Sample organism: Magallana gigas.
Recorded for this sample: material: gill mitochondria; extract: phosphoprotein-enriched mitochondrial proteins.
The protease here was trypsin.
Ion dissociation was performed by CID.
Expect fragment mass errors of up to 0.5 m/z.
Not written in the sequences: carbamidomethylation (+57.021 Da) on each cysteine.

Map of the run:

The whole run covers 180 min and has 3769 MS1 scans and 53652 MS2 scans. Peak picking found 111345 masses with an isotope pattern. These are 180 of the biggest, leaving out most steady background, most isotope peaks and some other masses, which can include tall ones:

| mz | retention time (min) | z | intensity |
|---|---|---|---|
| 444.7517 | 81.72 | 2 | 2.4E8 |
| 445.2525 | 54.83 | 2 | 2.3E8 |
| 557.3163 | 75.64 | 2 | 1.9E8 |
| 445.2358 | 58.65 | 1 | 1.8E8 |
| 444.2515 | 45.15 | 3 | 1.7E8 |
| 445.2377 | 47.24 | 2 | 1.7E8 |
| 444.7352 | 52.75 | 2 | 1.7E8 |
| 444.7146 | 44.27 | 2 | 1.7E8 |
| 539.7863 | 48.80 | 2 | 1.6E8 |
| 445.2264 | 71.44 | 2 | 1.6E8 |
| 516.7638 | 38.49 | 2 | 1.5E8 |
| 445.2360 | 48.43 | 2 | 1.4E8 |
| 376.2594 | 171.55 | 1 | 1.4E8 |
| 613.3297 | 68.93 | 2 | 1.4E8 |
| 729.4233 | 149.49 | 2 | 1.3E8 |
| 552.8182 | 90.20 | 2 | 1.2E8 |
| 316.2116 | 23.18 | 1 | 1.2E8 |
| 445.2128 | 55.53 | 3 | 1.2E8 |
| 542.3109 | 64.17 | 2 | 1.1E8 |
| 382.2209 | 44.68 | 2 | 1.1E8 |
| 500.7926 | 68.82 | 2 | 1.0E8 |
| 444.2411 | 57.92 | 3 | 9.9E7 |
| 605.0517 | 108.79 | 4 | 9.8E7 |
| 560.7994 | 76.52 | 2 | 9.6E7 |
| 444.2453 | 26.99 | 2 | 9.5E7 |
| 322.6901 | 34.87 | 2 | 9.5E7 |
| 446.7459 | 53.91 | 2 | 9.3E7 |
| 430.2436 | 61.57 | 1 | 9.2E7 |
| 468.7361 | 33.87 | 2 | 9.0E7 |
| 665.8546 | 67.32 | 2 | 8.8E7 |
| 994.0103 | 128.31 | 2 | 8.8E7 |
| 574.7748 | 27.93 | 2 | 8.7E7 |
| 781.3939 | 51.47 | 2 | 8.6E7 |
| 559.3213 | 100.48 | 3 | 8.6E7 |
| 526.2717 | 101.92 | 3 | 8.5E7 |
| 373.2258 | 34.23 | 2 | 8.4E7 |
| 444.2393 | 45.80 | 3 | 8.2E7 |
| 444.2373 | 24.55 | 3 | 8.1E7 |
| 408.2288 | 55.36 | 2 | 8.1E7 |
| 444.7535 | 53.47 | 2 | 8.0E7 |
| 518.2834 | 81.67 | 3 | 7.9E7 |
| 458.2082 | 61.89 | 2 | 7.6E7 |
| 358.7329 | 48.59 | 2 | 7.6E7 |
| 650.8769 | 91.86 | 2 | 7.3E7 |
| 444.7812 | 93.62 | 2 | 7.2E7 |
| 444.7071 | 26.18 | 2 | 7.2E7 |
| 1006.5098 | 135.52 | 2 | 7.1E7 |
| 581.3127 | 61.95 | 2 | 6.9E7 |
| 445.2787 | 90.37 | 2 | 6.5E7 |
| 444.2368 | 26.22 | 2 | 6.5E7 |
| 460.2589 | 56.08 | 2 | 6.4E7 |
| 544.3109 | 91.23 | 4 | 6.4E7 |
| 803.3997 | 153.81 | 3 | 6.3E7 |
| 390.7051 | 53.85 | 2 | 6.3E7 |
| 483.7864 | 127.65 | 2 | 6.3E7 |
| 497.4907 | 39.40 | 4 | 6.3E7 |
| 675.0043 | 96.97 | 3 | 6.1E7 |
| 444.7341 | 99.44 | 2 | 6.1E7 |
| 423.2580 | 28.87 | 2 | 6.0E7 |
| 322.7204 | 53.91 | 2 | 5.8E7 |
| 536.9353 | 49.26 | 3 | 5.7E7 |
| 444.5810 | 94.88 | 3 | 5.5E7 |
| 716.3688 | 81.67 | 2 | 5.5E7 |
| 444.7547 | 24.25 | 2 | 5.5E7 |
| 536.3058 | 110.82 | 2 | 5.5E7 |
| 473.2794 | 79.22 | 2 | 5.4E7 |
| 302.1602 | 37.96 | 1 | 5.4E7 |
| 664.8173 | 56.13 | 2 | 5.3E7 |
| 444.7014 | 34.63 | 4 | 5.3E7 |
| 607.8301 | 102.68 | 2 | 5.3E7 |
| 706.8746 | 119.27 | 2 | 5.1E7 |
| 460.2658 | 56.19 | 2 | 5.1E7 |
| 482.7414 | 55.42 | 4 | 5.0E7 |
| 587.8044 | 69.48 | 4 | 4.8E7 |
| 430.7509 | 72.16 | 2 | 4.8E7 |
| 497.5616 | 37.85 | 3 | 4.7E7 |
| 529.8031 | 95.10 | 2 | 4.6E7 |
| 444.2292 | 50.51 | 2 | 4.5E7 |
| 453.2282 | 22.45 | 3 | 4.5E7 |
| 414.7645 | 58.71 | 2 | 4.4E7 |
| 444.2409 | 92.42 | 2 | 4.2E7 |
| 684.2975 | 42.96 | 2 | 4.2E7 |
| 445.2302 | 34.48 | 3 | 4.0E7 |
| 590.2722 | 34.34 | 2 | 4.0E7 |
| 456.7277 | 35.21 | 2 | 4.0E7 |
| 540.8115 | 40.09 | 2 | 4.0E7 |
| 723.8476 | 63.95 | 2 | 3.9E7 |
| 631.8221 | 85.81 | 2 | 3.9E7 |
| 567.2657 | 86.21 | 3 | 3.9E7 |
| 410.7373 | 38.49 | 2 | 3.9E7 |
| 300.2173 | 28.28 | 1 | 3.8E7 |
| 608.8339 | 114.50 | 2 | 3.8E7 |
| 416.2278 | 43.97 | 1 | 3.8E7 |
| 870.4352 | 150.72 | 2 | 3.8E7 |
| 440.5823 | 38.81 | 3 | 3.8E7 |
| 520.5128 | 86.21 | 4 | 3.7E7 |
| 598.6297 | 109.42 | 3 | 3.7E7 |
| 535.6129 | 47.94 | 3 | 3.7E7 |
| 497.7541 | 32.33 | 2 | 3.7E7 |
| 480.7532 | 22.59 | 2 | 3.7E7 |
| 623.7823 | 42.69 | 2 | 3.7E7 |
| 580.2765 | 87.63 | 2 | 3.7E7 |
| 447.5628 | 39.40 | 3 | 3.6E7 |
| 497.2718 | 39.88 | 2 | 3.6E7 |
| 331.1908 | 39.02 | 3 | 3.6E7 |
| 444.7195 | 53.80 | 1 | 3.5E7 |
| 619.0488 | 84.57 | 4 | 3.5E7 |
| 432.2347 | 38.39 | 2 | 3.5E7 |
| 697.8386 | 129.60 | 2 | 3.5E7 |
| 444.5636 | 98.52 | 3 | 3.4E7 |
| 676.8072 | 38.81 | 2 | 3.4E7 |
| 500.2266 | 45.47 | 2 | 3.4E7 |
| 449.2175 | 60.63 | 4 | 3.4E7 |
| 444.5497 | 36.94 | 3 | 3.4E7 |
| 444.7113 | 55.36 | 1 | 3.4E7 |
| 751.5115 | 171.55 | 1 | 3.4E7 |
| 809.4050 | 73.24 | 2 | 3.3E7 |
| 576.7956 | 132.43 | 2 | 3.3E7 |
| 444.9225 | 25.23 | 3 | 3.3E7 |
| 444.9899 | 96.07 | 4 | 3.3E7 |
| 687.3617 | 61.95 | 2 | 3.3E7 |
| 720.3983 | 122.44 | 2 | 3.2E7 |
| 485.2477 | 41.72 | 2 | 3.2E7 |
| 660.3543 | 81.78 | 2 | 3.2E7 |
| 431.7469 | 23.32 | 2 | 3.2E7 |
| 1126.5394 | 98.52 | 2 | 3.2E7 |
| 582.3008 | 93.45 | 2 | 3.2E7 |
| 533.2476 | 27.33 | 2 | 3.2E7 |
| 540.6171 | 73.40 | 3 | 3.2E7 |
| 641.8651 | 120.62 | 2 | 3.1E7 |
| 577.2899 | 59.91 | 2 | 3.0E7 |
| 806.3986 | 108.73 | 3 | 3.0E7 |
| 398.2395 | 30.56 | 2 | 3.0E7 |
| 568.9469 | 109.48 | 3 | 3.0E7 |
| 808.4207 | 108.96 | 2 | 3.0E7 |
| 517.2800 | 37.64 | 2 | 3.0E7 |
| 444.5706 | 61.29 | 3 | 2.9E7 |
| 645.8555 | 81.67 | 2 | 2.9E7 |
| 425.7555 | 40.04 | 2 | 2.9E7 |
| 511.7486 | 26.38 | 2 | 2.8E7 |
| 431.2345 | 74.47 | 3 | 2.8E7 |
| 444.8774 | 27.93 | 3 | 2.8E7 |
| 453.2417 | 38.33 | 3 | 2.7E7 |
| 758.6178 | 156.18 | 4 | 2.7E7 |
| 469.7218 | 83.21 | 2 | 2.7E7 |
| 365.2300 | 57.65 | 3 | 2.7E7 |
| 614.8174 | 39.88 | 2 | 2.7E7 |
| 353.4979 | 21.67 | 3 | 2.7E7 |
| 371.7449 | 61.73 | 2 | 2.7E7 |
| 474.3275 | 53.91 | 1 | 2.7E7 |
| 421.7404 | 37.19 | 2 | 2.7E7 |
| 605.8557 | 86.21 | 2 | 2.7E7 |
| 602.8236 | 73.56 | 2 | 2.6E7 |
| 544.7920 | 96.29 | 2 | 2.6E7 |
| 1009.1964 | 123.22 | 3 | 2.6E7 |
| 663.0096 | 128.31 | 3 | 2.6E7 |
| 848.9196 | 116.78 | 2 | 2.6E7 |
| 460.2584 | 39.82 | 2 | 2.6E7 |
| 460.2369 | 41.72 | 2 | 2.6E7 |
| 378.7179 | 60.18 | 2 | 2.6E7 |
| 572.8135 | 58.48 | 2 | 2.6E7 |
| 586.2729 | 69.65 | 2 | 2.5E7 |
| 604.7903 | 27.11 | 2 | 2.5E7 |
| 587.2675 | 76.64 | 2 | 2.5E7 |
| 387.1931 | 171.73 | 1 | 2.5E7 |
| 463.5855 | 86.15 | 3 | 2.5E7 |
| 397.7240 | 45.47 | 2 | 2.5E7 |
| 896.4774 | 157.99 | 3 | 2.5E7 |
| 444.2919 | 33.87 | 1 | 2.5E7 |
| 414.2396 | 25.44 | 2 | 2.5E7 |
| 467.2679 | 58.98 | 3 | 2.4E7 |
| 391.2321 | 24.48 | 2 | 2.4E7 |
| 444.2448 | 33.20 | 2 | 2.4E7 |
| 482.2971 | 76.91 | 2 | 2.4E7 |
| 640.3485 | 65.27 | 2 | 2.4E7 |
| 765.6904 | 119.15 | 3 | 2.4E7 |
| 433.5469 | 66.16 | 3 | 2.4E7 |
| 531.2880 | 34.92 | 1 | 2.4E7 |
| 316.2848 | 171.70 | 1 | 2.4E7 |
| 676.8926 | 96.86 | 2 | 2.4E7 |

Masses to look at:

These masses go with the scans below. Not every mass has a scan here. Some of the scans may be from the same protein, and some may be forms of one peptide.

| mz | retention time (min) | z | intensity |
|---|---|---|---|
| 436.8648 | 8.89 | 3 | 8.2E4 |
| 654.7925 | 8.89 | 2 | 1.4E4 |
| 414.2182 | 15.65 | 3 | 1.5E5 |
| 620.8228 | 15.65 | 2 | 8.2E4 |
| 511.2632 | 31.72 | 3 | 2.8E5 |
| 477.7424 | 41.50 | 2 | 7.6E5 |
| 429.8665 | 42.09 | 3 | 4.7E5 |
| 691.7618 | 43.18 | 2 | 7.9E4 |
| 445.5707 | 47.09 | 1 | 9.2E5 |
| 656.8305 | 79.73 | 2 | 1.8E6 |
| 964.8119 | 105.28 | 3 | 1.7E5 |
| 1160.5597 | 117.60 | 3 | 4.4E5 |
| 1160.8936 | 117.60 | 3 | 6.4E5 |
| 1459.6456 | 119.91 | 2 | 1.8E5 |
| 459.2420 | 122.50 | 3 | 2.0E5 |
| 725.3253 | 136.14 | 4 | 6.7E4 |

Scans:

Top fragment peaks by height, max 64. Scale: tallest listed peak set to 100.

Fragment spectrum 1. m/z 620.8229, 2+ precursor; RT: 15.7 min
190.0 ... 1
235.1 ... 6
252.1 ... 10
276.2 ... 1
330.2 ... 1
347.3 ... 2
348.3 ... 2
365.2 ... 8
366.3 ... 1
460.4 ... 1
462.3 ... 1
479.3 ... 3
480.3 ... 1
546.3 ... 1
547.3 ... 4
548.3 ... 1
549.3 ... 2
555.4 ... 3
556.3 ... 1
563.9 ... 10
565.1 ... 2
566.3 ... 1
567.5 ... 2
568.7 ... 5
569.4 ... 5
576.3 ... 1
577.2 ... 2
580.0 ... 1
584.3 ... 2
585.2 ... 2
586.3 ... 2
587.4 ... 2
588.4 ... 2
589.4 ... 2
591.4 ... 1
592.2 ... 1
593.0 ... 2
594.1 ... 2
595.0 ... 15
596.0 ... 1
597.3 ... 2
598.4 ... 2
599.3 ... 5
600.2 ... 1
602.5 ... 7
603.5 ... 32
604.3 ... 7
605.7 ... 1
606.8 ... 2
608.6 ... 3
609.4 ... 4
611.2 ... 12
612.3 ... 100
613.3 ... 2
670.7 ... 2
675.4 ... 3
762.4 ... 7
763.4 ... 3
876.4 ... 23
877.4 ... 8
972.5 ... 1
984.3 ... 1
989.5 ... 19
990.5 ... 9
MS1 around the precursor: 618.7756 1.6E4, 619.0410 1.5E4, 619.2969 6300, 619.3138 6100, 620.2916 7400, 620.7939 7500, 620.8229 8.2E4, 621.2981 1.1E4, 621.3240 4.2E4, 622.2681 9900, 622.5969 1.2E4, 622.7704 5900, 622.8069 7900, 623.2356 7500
Sequences that fit:
  NHLNSQSALTR: 0.98
Source protein: Cullin-associated NEDD8-dissociated protein 1 (CGI_10008933, K1PK85, Magallana gigas)
Peak annotations: b2-NH3 (235.1), b2 (252.1), b3-H2O (347.3), b3 (365.2), b3 M+1 (366.3), b4 (479.3), y5 (547.3), y10^2 (563.9), prec-H2O^2 (612.3), y6 (675.4), y7 (762.4), y8 (876.4), y8 M+1 (877.4), y9 (989.5), y9 M+1 (990.5)

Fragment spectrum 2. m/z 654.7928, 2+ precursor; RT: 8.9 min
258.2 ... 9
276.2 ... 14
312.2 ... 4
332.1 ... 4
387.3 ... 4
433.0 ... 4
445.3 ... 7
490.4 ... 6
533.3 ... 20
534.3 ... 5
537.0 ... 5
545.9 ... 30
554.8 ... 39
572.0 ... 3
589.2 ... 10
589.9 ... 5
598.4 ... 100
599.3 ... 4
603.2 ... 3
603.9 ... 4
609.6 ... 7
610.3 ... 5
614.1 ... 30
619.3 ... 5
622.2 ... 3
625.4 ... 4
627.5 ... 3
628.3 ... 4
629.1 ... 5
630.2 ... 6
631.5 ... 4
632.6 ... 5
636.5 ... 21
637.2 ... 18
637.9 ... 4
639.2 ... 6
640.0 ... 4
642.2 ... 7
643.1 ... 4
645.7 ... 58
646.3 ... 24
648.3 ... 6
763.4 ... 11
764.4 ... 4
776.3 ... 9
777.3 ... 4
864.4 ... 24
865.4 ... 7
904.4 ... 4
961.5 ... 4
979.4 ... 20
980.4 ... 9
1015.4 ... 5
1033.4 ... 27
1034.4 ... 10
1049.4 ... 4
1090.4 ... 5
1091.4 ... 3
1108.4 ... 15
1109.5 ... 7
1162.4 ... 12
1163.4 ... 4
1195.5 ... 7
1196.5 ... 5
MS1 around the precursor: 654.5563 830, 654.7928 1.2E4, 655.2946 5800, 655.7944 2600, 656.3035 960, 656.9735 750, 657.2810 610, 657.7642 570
Sequences that fit:
  ISEDTDDKEEK: 0.99
Source protein: Uncharacterized protein (A0A8W8M1D6, Magallana gigas)
Peak annotations: y2-H2O (258.2), y2 (276.2), b3-H2O (312.2), b4 (445.3), y8^2 (490.4), y4 (533.3), y4 M+1 (534.3), y9-H2O^2 (545.9), y9^2 (554.8), y10-H2O^2 (589.2), y10^2 (598.4), y5-H2O (630.2), prec-H2O^2 (645.7), y5 (648.3), y6 (763.4), y6 M+1 (764.4), b7 (776.3), b7 M+1 (777.3), y7 (864.4), y7 M+1 (865.4), b8 (904.4), y8 (979.4), y8 M+1 (980.4), b9-H2O (1015.4), b9 (1033.4), b9 M+1 (1034.4), y9-H2O (1090.4), y9 (1108.4), y9 M+1 (1109.5), b10 (1162.4), b10 M+1 (1163.4), y10 (1195.5), y10 M+1 (1196.5)

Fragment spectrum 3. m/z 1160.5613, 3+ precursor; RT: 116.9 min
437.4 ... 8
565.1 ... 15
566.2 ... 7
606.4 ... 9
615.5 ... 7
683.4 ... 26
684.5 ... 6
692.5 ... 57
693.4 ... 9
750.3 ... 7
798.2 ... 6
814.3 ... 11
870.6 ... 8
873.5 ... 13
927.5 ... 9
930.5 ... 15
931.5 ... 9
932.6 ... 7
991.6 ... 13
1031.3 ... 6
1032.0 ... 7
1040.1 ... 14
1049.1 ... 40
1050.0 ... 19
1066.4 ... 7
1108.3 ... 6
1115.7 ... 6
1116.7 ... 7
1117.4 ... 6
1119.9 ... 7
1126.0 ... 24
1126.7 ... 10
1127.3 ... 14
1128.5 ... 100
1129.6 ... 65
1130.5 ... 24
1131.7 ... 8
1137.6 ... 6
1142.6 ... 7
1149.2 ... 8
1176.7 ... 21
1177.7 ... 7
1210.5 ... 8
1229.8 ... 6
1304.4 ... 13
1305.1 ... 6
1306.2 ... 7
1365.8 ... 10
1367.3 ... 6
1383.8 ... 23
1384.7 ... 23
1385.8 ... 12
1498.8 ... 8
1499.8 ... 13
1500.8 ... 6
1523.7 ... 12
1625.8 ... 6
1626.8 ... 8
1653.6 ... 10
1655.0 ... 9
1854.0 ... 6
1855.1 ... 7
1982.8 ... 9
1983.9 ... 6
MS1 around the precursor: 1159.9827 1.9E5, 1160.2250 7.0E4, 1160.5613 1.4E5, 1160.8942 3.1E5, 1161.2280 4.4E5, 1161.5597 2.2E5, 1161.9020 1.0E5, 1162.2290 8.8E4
Sequences that fit:
  LATEQSEEQVLHMEDLQDPGTPTGPPLEYVR: 0.99
Source protein: Bcl-2 Bcl-2 homology region 1-3 domain-containing protein (A0A8W8NLG0, Magallana gigas)
Peak annotations: y10^2 (565.1), y11^2 (615.5), b12^2 (683.4), y13^2 (692.5), y15^2 (814.3), y16^2 (870.6), y7 (873.5), b16^2 (927.5), y8 (930.5), y8 M+1 (931.5), b17^2 (991.6), b18-H2O^2 (1040.1), b18^2 (1049.1), b10 (1115.7), b20^2 (1126.0), y20^2 (1126.7), y10 (1128.5), y10 M+1 (1129.6), b21^2 (1176.7), y11 (1229.8), b24^2 (1304.4), b12 or y13-H2O (1365.8), y13 (1383.8), y13 M+1 (1384.7), y14 (1498.8), b14 (1625.8), y15 (1626.8), b30^2 (1653.6), b16 (1854.0)

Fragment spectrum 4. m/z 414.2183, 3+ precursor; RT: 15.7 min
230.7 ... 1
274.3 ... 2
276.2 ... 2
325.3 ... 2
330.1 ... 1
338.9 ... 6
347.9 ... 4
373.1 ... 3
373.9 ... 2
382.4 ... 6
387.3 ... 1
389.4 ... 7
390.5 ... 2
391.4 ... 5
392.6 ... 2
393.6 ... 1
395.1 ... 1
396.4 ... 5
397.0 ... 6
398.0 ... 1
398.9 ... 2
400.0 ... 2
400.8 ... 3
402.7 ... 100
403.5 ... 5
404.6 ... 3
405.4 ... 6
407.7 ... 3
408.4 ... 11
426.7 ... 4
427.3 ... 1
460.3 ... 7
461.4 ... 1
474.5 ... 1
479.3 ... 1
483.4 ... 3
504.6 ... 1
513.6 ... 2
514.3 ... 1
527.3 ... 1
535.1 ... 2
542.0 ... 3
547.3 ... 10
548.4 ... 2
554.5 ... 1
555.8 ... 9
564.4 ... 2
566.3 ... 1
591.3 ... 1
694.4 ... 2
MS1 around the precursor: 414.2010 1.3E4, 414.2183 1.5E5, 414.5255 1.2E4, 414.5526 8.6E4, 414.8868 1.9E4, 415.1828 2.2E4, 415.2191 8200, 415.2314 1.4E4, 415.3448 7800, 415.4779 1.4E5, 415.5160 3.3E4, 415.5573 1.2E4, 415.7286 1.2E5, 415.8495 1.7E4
Sequences that fit:
  NHLNSQSALTR: 0.99
Source protein: Cullin-associated NEDD8-dissociated protein 1 (CGI_10008933, K1PK85, Magallana gigas)
Peak annotations: b6^2 (347.9), y3 (389.4), y3 M+1 (390.5), b7^2 (391.4), prec-H2O^3 (408.4), b8^2 (426.7), y4 (460.3), y4 M+1 (461.4), b9^2 (483.4), y5 (547.3), y5 M+1 (548.4)

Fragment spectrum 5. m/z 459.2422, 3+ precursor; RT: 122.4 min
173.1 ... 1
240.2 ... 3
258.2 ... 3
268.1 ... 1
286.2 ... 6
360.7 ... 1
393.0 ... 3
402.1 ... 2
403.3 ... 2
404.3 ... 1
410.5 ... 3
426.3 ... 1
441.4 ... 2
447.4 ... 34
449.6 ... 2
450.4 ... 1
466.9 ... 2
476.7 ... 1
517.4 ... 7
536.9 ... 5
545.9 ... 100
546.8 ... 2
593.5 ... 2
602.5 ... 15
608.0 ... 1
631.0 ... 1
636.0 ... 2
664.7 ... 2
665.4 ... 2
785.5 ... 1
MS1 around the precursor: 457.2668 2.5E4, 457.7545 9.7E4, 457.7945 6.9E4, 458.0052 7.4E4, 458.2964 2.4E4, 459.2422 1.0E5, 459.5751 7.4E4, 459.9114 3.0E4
Sequences that fit:
  DGLGTLVFGFGHR: 0.99
Source protein: Methyltransferase domain-containing protein (A0A8W8MAQ2, Magallana gigas)
Peak annotations: a3 (258.2), b3 (286.2), y7^2 (410.5), y8^2 (466.9), y9^2 (517.4), y10-H2O^2 (536.9), y10^2 (545.9), y11^2 (602.5)

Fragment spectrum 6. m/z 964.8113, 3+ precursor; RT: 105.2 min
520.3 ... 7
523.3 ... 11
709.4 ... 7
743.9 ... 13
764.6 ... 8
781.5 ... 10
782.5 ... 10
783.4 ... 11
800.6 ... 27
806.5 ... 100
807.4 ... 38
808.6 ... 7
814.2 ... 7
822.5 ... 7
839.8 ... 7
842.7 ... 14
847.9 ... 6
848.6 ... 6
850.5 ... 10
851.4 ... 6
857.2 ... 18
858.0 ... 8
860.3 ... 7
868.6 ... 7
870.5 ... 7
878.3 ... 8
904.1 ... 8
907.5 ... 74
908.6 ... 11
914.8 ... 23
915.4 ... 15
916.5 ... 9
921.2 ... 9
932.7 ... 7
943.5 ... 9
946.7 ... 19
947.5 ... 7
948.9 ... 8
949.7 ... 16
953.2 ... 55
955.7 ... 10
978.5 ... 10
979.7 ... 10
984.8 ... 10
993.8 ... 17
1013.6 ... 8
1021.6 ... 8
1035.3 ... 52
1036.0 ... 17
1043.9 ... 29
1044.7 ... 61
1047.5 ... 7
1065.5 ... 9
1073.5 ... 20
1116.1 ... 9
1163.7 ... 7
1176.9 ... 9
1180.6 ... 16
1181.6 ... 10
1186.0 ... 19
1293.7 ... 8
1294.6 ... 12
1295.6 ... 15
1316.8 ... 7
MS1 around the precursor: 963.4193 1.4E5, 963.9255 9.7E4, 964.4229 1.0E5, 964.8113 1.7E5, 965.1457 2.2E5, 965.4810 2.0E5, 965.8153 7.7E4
Sequences that fit:
  ANSPESSDKPFVAGVLLDSATPSVSSSSR: 0.90
Source protein: CSC1-like protein 2 (A0A8W8I591, Magallana gigas)
Peak annotations: y5 (523.3), y7 (709.4), b15^2 (743.9), b16^2 (800.6), y8 (806.5), y8 M+1 (807.4), b17^2 (857.2), y9 (907.5), y9 M+1 (908.6), b18^2 (914.8), y10 (978.5), b20^2 (993.8), b10 (1013.6), b21-H2O^2 (1035.3), y11-H2O (1047.5), y11 (1065.5), y12-NH3 (1163.7), b24-H2O^2 (1176.9), y12 (1180.6), y12 M+1 (1181.6), b24^2 (1186.0), y13 (1293.7)

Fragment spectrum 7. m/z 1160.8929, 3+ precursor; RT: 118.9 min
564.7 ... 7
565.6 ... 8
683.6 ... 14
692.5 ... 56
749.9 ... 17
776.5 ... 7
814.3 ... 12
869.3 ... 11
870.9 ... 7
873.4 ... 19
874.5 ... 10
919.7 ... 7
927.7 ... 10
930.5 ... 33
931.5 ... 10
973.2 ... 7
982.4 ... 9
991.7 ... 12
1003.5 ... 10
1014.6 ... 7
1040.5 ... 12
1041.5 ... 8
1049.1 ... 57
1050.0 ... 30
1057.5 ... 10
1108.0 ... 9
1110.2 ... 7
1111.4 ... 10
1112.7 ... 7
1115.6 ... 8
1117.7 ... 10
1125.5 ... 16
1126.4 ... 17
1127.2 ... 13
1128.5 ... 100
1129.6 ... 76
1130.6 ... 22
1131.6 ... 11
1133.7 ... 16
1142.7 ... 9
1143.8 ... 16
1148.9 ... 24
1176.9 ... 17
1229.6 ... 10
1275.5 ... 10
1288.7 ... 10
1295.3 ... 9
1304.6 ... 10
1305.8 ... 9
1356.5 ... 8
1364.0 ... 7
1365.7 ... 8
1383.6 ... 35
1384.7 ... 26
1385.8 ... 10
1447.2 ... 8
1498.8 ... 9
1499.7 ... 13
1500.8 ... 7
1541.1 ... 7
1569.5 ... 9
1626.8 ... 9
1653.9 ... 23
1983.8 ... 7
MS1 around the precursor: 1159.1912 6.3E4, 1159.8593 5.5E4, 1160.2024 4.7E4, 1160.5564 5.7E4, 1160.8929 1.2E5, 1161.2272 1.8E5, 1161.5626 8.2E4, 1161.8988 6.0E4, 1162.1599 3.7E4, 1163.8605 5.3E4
Sequences that fit:
  LATEQSEEQVLHMEDLQDPGTPTGPPLEYVR selected as M+1: 0.85
Source protein: Bcl-2 Bcl-2 homology region 1-3 domain-containing protein (A0A8W8NLG0, Magallana gigas)
Peak annotations: y10^2 (564.7), y13^2 (692.5), y14^2 (749.9), y6 (776.5), y15^2 (814.3), y7 (873.4), y7 M+1 (874.5), b16^2 or y17^2 (927.7), y8 (930.5), y8 M+1 (931.5), b17-H2O^2 (982.4), b17^2 (991.7), y9-NH3 (1014.6), b18-NH3^2 or b18-H2O^2 (1040.5), b18^2 (1049.1), y10-NH3 (1111.4), b10 (1115.6), y20^2 or b20^2 (1126.4), y10 (1128.5), y10 M+1 (1129.6), b21^2 (1176.9), y11 (1229.6), b23^2 (1275.5), b24-H2O^2 (1295.3), b24^2 (1304.6), y13 (1383.6), y13 M+1 (1384.7), y14 (1498.8), y15 (1626.8), y18 (1983.8)

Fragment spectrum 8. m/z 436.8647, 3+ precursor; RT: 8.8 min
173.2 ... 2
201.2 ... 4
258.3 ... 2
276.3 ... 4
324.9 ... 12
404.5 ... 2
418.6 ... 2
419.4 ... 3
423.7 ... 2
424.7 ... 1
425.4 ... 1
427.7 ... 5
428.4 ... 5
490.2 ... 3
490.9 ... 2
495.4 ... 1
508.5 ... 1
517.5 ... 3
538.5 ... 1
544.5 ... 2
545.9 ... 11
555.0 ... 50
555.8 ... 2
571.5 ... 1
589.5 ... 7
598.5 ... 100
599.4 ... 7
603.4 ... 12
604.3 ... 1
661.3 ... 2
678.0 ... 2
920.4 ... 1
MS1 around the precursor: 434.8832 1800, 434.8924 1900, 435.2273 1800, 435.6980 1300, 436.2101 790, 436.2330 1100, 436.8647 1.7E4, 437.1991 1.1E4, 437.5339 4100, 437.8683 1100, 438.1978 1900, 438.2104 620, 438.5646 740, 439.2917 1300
Same neutral mass as scan 2, in a different charge state and at about the same time. Recurring here: that scan's y2, y8^2, y9^2 and y10^2.
Sequences that fit:
  ISEDTDDKEEK: 0.99
Source protein: Uncharacterized protein (A0A8W8M1D6, Magallana gigas)
Peak annotations: a2 (173.2), b2 (201.2), y2 (276.3), y5^2 (324.9), y8^2 (490.2), b9^2 (517.5), y9-H2O^2 (545.9), y9^2 (555.0), y10-H2O^2 (589.5), y10^2 (598.5), b6 (661.3)

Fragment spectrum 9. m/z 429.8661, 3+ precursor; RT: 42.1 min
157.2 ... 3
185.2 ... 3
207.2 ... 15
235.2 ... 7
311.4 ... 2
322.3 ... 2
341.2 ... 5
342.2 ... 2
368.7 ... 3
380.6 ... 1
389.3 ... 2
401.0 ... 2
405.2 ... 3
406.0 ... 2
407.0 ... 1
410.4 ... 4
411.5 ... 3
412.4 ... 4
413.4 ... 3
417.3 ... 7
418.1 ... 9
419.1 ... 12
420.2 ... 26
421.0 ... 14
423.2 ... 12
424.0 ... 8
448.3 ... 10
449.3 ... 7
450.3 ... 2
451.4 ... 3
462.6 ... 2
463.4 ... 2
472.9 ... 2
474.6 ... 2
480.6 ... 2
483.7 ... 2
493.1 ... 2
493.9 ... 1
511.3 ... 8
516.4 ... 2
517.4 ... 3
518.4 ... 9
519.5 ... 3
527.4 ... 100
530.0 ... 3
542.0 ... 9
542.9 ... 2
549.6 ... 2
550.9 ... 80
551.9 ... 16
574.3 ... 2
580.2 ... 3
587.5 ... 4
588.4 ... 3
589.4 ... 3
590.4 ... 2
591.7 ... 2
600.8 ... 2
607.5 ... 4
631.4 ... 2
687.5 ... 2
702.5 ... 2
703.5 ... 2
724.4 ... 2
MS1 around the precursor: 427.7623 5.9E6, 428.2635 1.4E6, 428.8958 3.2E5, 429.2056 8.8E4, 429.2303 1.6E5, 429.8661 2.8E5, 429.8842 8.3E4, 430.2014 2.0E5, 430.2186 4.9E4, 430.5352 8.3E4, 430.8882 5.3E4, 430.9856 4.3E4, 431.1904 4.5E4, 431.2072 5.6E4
Sequences that fit:
  SFSKEEEEFR: 0.98
Source protein: Small ribosomal subunit protein uS10 domain-containing protein (A0A8W8HXX7, Magallana gigas)
Peak annotations: a2 (207.2), b2 (235.2), b7^2 (419.1), y6^2 (420.2), y8-H2O^2 (518.4), y8^2 (527.4), y4 (580.2), y9^2 (600.8)

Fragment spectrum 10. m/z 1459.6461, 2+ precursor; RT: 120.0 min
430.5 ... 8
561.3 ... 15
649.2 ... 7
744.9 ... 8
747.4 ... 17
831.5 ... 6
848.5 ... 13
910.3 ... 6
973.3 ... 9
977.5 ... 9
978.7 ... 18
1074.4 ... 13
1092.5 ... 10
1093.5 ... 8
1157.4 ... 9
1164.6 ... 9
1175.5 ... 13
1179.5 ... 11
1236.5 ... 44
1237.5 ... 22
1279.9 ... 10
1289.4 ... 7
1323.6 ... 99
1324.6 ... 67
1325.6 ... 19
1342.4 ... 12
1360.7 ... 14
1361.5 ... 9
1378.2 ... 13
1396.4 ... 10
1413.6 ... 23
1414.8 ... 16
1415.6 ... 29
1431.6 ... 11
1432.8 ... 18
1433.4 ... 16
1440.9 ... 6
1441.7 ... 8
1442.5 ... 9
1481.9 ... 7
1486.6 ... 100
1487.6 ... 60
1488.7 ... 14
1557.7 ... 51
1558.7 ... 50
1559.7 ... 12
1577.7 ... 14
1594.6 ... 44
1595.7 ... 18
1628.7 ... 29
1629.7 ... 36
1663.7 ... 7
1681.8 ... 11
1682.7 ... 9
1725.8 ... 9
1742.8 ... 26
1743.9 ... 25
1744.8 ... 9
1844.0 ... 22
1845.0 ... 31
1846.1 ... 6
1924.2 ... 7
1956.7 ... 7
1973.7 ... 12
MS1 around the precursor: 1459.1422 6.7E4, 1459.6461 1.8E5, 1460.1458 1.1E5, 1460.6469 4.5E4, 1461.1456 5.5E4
Sequences that fit: no confident match

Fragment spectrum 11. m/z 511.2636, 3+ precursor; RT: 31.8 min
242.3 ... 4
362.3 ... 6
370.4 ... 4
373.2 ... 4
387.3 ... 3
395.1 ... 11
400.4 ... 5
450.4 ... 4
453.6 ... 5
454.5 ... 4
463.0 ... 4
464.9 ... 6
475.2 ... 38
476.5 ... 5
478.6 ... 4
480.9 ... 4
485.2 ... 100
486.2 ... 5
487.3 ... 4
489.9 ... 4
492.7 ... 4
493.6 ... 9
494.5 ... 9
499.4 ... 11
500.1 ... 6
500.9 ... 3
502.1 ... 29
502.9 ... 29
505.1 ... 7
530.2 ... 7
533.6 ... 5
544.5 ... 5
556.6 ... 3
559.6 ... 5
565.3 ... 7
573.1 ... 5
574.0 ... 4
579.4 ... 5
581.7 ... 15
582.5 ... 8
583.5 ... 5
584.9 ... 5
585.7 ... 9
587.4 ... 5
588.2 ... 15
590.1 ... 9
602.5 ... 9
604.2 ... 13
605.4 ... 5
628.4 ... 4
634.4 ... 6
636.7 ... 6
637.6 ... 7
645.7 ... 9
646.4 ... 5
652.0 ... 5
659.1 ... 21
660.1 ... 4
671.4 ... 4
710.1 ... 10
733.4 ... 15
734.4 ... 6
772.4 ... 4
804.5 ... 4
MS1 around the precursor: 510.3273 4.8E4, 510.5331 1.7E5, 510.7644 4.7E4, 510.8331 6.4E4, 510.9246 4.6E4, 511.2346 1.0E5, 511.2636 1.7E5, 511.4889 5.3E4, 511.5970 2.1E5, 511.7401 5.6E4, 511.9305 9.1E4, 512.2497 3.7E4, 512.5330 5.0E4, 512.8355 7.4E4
Sequences that fit:
  LKQPCTAEELSQK: 0.99
Source protein: Methyltransferase domain-containing protein (A0A8W8MAQ2, Magallana gigas)
Peak annotations: y4 (475.2), y10^2 (581.7), b10^2 (585.7), y5 (604.2), y5 M+1 (605.4), y11^2 (645.7), y12^2 (710.1), y6 (733.4), y6 M+1 (734.4), y7 (804.5)

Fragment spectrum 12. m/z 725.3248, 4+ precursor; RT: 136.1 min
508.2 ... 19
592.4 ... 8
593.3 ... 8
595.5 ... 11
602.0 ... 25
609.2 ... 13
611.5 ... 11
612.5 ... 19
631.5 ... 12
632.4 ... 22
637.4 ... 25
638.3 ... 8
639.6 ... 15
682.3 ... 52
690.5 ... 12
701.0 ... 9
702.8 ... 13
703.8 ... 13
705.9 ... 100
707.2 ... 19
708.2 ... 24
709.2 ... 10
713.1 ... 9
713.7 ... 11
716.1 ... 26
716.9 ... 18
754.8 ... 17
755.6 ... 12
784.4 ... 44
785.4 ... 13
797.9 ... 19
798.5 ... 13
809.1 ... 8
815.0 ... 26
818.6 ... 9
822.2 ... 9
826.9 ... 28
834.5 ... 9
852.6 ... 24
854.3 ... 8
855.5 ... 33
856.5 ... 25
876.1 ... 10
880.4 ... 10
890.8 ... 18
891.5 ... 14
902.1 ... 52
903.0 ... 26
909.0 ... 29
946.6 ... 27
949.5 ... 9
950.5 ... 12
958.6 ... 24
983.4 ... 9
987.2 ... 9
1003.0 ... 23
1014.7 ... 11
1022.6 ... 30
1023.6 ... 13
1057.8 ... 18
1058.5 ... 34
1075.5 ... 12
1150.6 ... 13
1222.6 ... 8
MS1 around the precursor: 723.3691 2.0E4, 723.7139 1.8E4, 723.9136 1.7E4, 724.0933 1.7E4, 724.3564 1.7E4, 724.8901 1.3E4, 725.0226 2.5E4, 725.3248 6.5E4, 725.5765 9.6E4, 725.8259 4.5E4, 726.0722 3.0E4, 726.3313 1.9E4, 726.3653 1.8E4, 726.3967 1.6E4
Sequences that fit:
  FCREEDDELREYCLQAFESFVR: 0.99
Source protein: Cullin-associated NEDD8-dissociated protein 1 (CGI_10008933, K1PK85, Magallana gigas)
Peak annotations: y4 (508.2), y5 (637.4), y5 M+1 (638.3), b15^3 (682.3), b16^3 (705.9), y6 (784.4), y6 M+1 (785.4), b12^2 (822.2), y7 (855.5), b13^2 (902.1), b14^2 (958.6), y8 (983.4), b15^2 or y16-H2O^2 (1022.6)

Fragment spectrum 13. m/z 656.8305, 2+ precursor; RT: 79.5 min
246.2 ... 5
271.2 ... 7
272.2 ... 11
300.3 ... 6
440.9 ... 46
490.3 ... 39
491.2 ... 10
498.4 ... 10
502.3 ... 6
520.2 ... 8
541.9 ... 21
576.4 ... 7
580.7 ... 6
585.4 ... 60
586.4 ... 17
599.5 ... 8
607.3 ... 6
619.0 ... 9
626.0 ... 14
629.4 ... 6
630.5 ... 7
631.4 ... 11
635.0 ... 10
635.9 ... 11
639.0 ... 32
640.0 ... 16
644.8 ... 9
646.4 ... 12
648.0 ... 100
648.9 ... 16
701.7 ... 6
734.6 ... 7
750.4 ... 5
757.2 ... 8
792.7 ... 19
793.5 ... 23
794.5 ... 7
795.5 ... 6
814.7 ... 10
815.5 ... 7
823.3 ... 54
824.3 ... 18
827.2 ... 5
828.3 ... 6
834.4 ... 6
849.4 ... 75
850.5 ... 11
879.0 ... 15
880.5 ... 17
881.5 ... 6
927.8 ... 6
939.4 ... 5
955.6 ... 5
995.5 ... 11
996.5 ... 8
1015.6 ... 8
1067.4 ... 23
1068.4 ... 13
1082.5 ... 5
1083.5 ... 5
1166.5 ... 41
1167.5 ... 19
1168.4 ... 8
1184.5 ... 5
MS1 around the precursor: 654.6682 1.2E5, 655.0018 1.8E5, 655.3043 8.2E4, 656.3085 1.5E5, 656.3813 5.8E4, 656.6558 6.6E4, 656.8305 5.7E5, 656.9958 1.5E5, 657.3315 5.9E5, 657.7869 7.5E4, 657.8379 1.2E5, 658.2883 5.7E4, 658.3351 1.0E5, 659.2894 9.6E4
Sequences that fit:
  (+42.01)-TSSDSFRPFVK: 0.99
Source protein: Bcl-2 Bcl-2 homology region 1-3 domain-containing protein (A0A8W8NLG0, Magallana gigas)
Peak annotations: y2 (246.2), y7^2 (440.9), y4 (490.3), y4 M+1 (491.2), y8^2 (498.4), b5-H2O (502.3), b5 (520.2), y9^2 (541.9), y10^2 (585.4), y5-NH3 (629.4), y5 (646.4), prec-H2O^2 (648.0), y6 (793.5), y6 M+1 (794.5), b7 (823.3), b7 M+1 (824.3), y7 (880.5), y7 M+1 (881.5), y8 (995.5), y8 M+1 (996.5), b9 (1067.4), b9 M+1 (1068.4), y9 (1082.5), b10 (1166.5), b10 M+1 (1167.5)

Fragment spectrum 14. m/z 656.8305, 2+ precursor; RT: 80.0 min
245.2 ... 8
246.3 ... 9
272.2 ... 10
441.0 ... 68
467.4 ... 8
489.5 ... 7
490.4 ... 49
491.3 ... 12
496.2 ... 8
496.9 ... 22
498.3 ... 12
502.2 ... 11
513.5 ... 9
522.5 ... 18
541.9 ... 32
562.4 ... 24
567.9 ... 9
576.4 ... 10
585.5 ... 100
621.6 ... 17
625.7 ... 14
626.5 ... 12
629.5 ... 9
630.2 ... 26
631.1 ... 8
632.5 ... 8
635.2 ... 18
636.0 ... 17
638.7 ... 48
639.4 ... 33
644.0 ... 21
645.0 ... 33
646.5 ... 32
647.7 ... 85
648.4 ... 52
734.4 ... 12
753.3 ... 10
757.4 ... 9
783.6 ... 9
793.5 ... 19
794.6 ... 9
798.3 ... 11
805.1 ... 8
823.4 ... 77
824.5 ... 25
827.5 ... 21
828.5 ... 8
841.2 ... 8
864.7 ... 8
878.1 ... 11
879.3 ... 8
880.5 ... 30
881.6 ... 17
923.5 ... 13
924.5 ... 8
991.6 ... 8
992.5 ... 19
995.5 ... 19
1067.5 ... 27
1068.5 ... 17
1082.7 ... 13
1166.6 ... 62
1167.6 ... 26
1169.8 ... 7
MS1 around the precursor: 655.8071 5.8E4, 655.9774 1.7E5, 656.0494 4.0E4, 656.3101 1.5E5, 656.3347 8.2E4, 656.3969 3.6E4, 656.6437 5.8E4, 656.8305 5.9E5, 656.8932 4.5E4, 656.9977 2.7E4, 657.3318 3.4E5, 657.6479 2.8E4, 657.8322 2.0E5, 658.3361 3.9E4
Same precursor as scan 13. Recurring here: that scan's y6, y7, y7^2, y8, y8^2, y9, y9^2 and y10^2.
Sequences that fit:
  (+42.01)-TSSDSFRPFVK: 0.99
Source protein: Bcl-2 Bcl-2 homology region 1-3 domain-containing protein (A0A8W8NLG0, Magallana gigas)
Peak annotations: y2 (246.3), y7^2 (441.0), y8-H2O^2 (489.5), y4 (490.4), y4 M+1 (491.3), y8^2 (498.3), b5-H2O (502.2), y9^2 (541.9), y10^2 (585.5), y5 (646.5), prec-H2O^2 (647.7), y6 (793.5), y6 M+1 (794.6), b7 (823.4), b7 M+1 (824.5), y7 (880.5), y7 M+1 (881.6), y8 (995.5), b9 (1067.5), b9 M+1 (1068.5), y9 (1082.7), b10 (1166.6), b10 M+1 (1167.6), y10 (1169.8)

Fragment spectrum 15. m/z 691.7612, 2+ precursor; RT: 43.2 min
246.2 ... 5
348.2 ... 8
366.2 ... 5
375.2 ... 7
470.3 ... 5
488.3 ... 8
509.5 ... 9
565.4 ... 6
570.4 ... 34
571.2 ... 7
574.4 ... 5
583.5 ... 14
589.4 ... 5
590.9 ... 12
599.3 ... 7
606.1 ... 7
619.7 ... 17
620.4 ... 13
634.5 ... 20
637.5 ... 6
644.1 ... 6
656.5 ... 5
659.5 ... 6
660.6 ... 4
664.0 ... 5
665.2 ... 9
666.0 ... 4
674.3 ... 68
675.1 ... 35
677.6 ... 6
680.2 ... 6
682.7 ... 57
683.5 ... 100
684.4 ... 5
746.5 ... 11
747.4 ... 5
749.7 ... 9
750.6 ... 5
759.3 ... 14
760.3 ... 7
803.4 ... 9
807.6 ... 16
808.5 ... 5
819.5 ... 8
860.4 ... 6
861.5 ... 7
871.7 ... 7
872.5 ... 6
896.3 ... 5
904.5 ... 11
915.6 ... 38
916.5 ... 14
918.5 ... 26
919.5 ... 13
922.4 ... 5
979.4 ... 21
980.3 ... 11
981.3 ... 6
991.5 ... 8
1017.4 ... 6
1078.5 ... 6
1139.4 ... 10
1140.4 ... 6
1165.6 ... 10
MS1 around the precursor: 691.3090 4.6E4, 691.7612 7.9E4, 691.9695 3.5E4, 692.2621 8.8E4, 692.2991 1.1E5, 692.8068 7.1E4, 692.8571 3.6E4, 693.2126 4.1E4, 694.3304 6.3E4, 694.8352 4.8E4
Sequences that fit:
  GSVCGYCEYCK: 0.99
Source protein: Sarcoplasmic reticulum histidine-rich calcium-binding protein (CGI_10005207, K1QK84, Magallana gigas)
Peak annotations: y3 (470.3), y8^2 (570.4), y4 (599.3), b6-H2O (606.1), y9^2 (619.7), prec-H2O^2 (682.7), y5 (759.3), y5 M+1 (760.3), y6-H2O (904.5), y6 (922.4), y7 (979.4), y7 M+1 (980.3), y8 (1139.4), y8 M+1 (1140.4)

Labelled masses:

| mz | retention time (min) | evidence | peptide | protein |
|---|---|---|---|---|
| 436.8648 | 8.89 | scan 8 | ISEDTDDKEEK | Uncharacterized protein (A0A8W8M1D6) |
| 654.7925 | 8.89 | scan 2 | ISEDTDDKEEK | Uncharacterized protein (A0A8W8M1D6) |
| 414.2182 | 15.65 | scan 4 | NHLNSQSALTR | Cullin-associated NEDD8-dissociated protein 1 (K1PK85) |
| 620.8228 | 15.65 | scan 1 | NHLNSQSALTR | Cullin-associated NEDD8-dissociated protein 1 (K1PK85) |
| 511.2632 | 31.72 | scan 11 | LKQPCTAEELSQK | Methyltransferase domain-containing protein (A0A8W8MAQ2) |
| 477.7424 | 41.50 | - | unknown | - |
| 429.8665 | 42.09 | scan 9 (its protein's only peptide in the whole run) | SFSKEEEEFR | Small ribosomal subunit protein uS10 domain-containing protein (A0A8W8HXX7) (rests on one peptide) |
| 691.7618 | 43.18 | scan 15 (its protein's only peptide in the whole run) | GSVCGYCEYCK | Sarcoplasmic reticulum histidine-rich calcium-binding protein (K1QK84) (rests on one peptide) |
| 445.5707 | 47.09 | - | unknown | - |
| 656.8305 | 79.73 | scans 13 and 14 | (+42.01)-TSSDSFRPFVK | Bcl-2 Bcl-2 homology region 1-3 domain-containing protein (A0A8W8NLG0) |
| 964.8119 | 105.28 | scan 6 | ANSPESSDKPFVAGVLLDSATPSVSSSSR | CSC1-like protein 2 (A0A8W8I591) |
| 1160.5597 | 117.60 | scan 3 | LATEQSEEQVLHMEDLQDPGTPTGPPLEYVR | Bcl-2 Bcl-2 homology region 1-3 domain-containing protein (A0A8W8NLG0) |
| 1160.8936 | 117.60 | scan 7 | LATEQSEEQVLHMEDLQDPGTPTGPPLEYVR selected as M+1 | Bcl-2 Bcl-2 homology region 1-3 domain-containing protein (A0A8W8NLG0) |
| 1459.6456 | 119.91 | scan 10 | unknown | - |
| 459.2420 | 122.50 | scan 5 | DGLGTLVFGFGHR | Methyltransferase domain-containing protein (A0A8W8MAQ2) |
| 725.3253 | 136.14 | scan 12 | FCREEDDELREYCLQAFESFVR | Cullin-associated NEDD8-dissociated protein 1 (K1PK85) |

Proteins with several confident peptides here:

- Scans 1, 4 and 12: 2 peptides of Cullin-associated NEDD8-dissociated protein 1 (CGI_10008933, K1PK85, Magallana gigas). These scans cover residues 261-282 and 975-985 of its 1235 residues.
- Scans 3, 7, 13 and 14: 2 peptides of Bcl-2 Bcl-2 homology region 1-3 domain-containing protein (A0A8W8NLG0, Magallana gigas). These scans cover residues 2-12 and 42-72 of its 206 residues.
- Scans 5 and 11: 2 peptides of Methyltransferase domain-containing protein (A0A8W8MAQ2, Magallana gigas). These scans cover residues 16-28 and 38-50 of its 342 residues.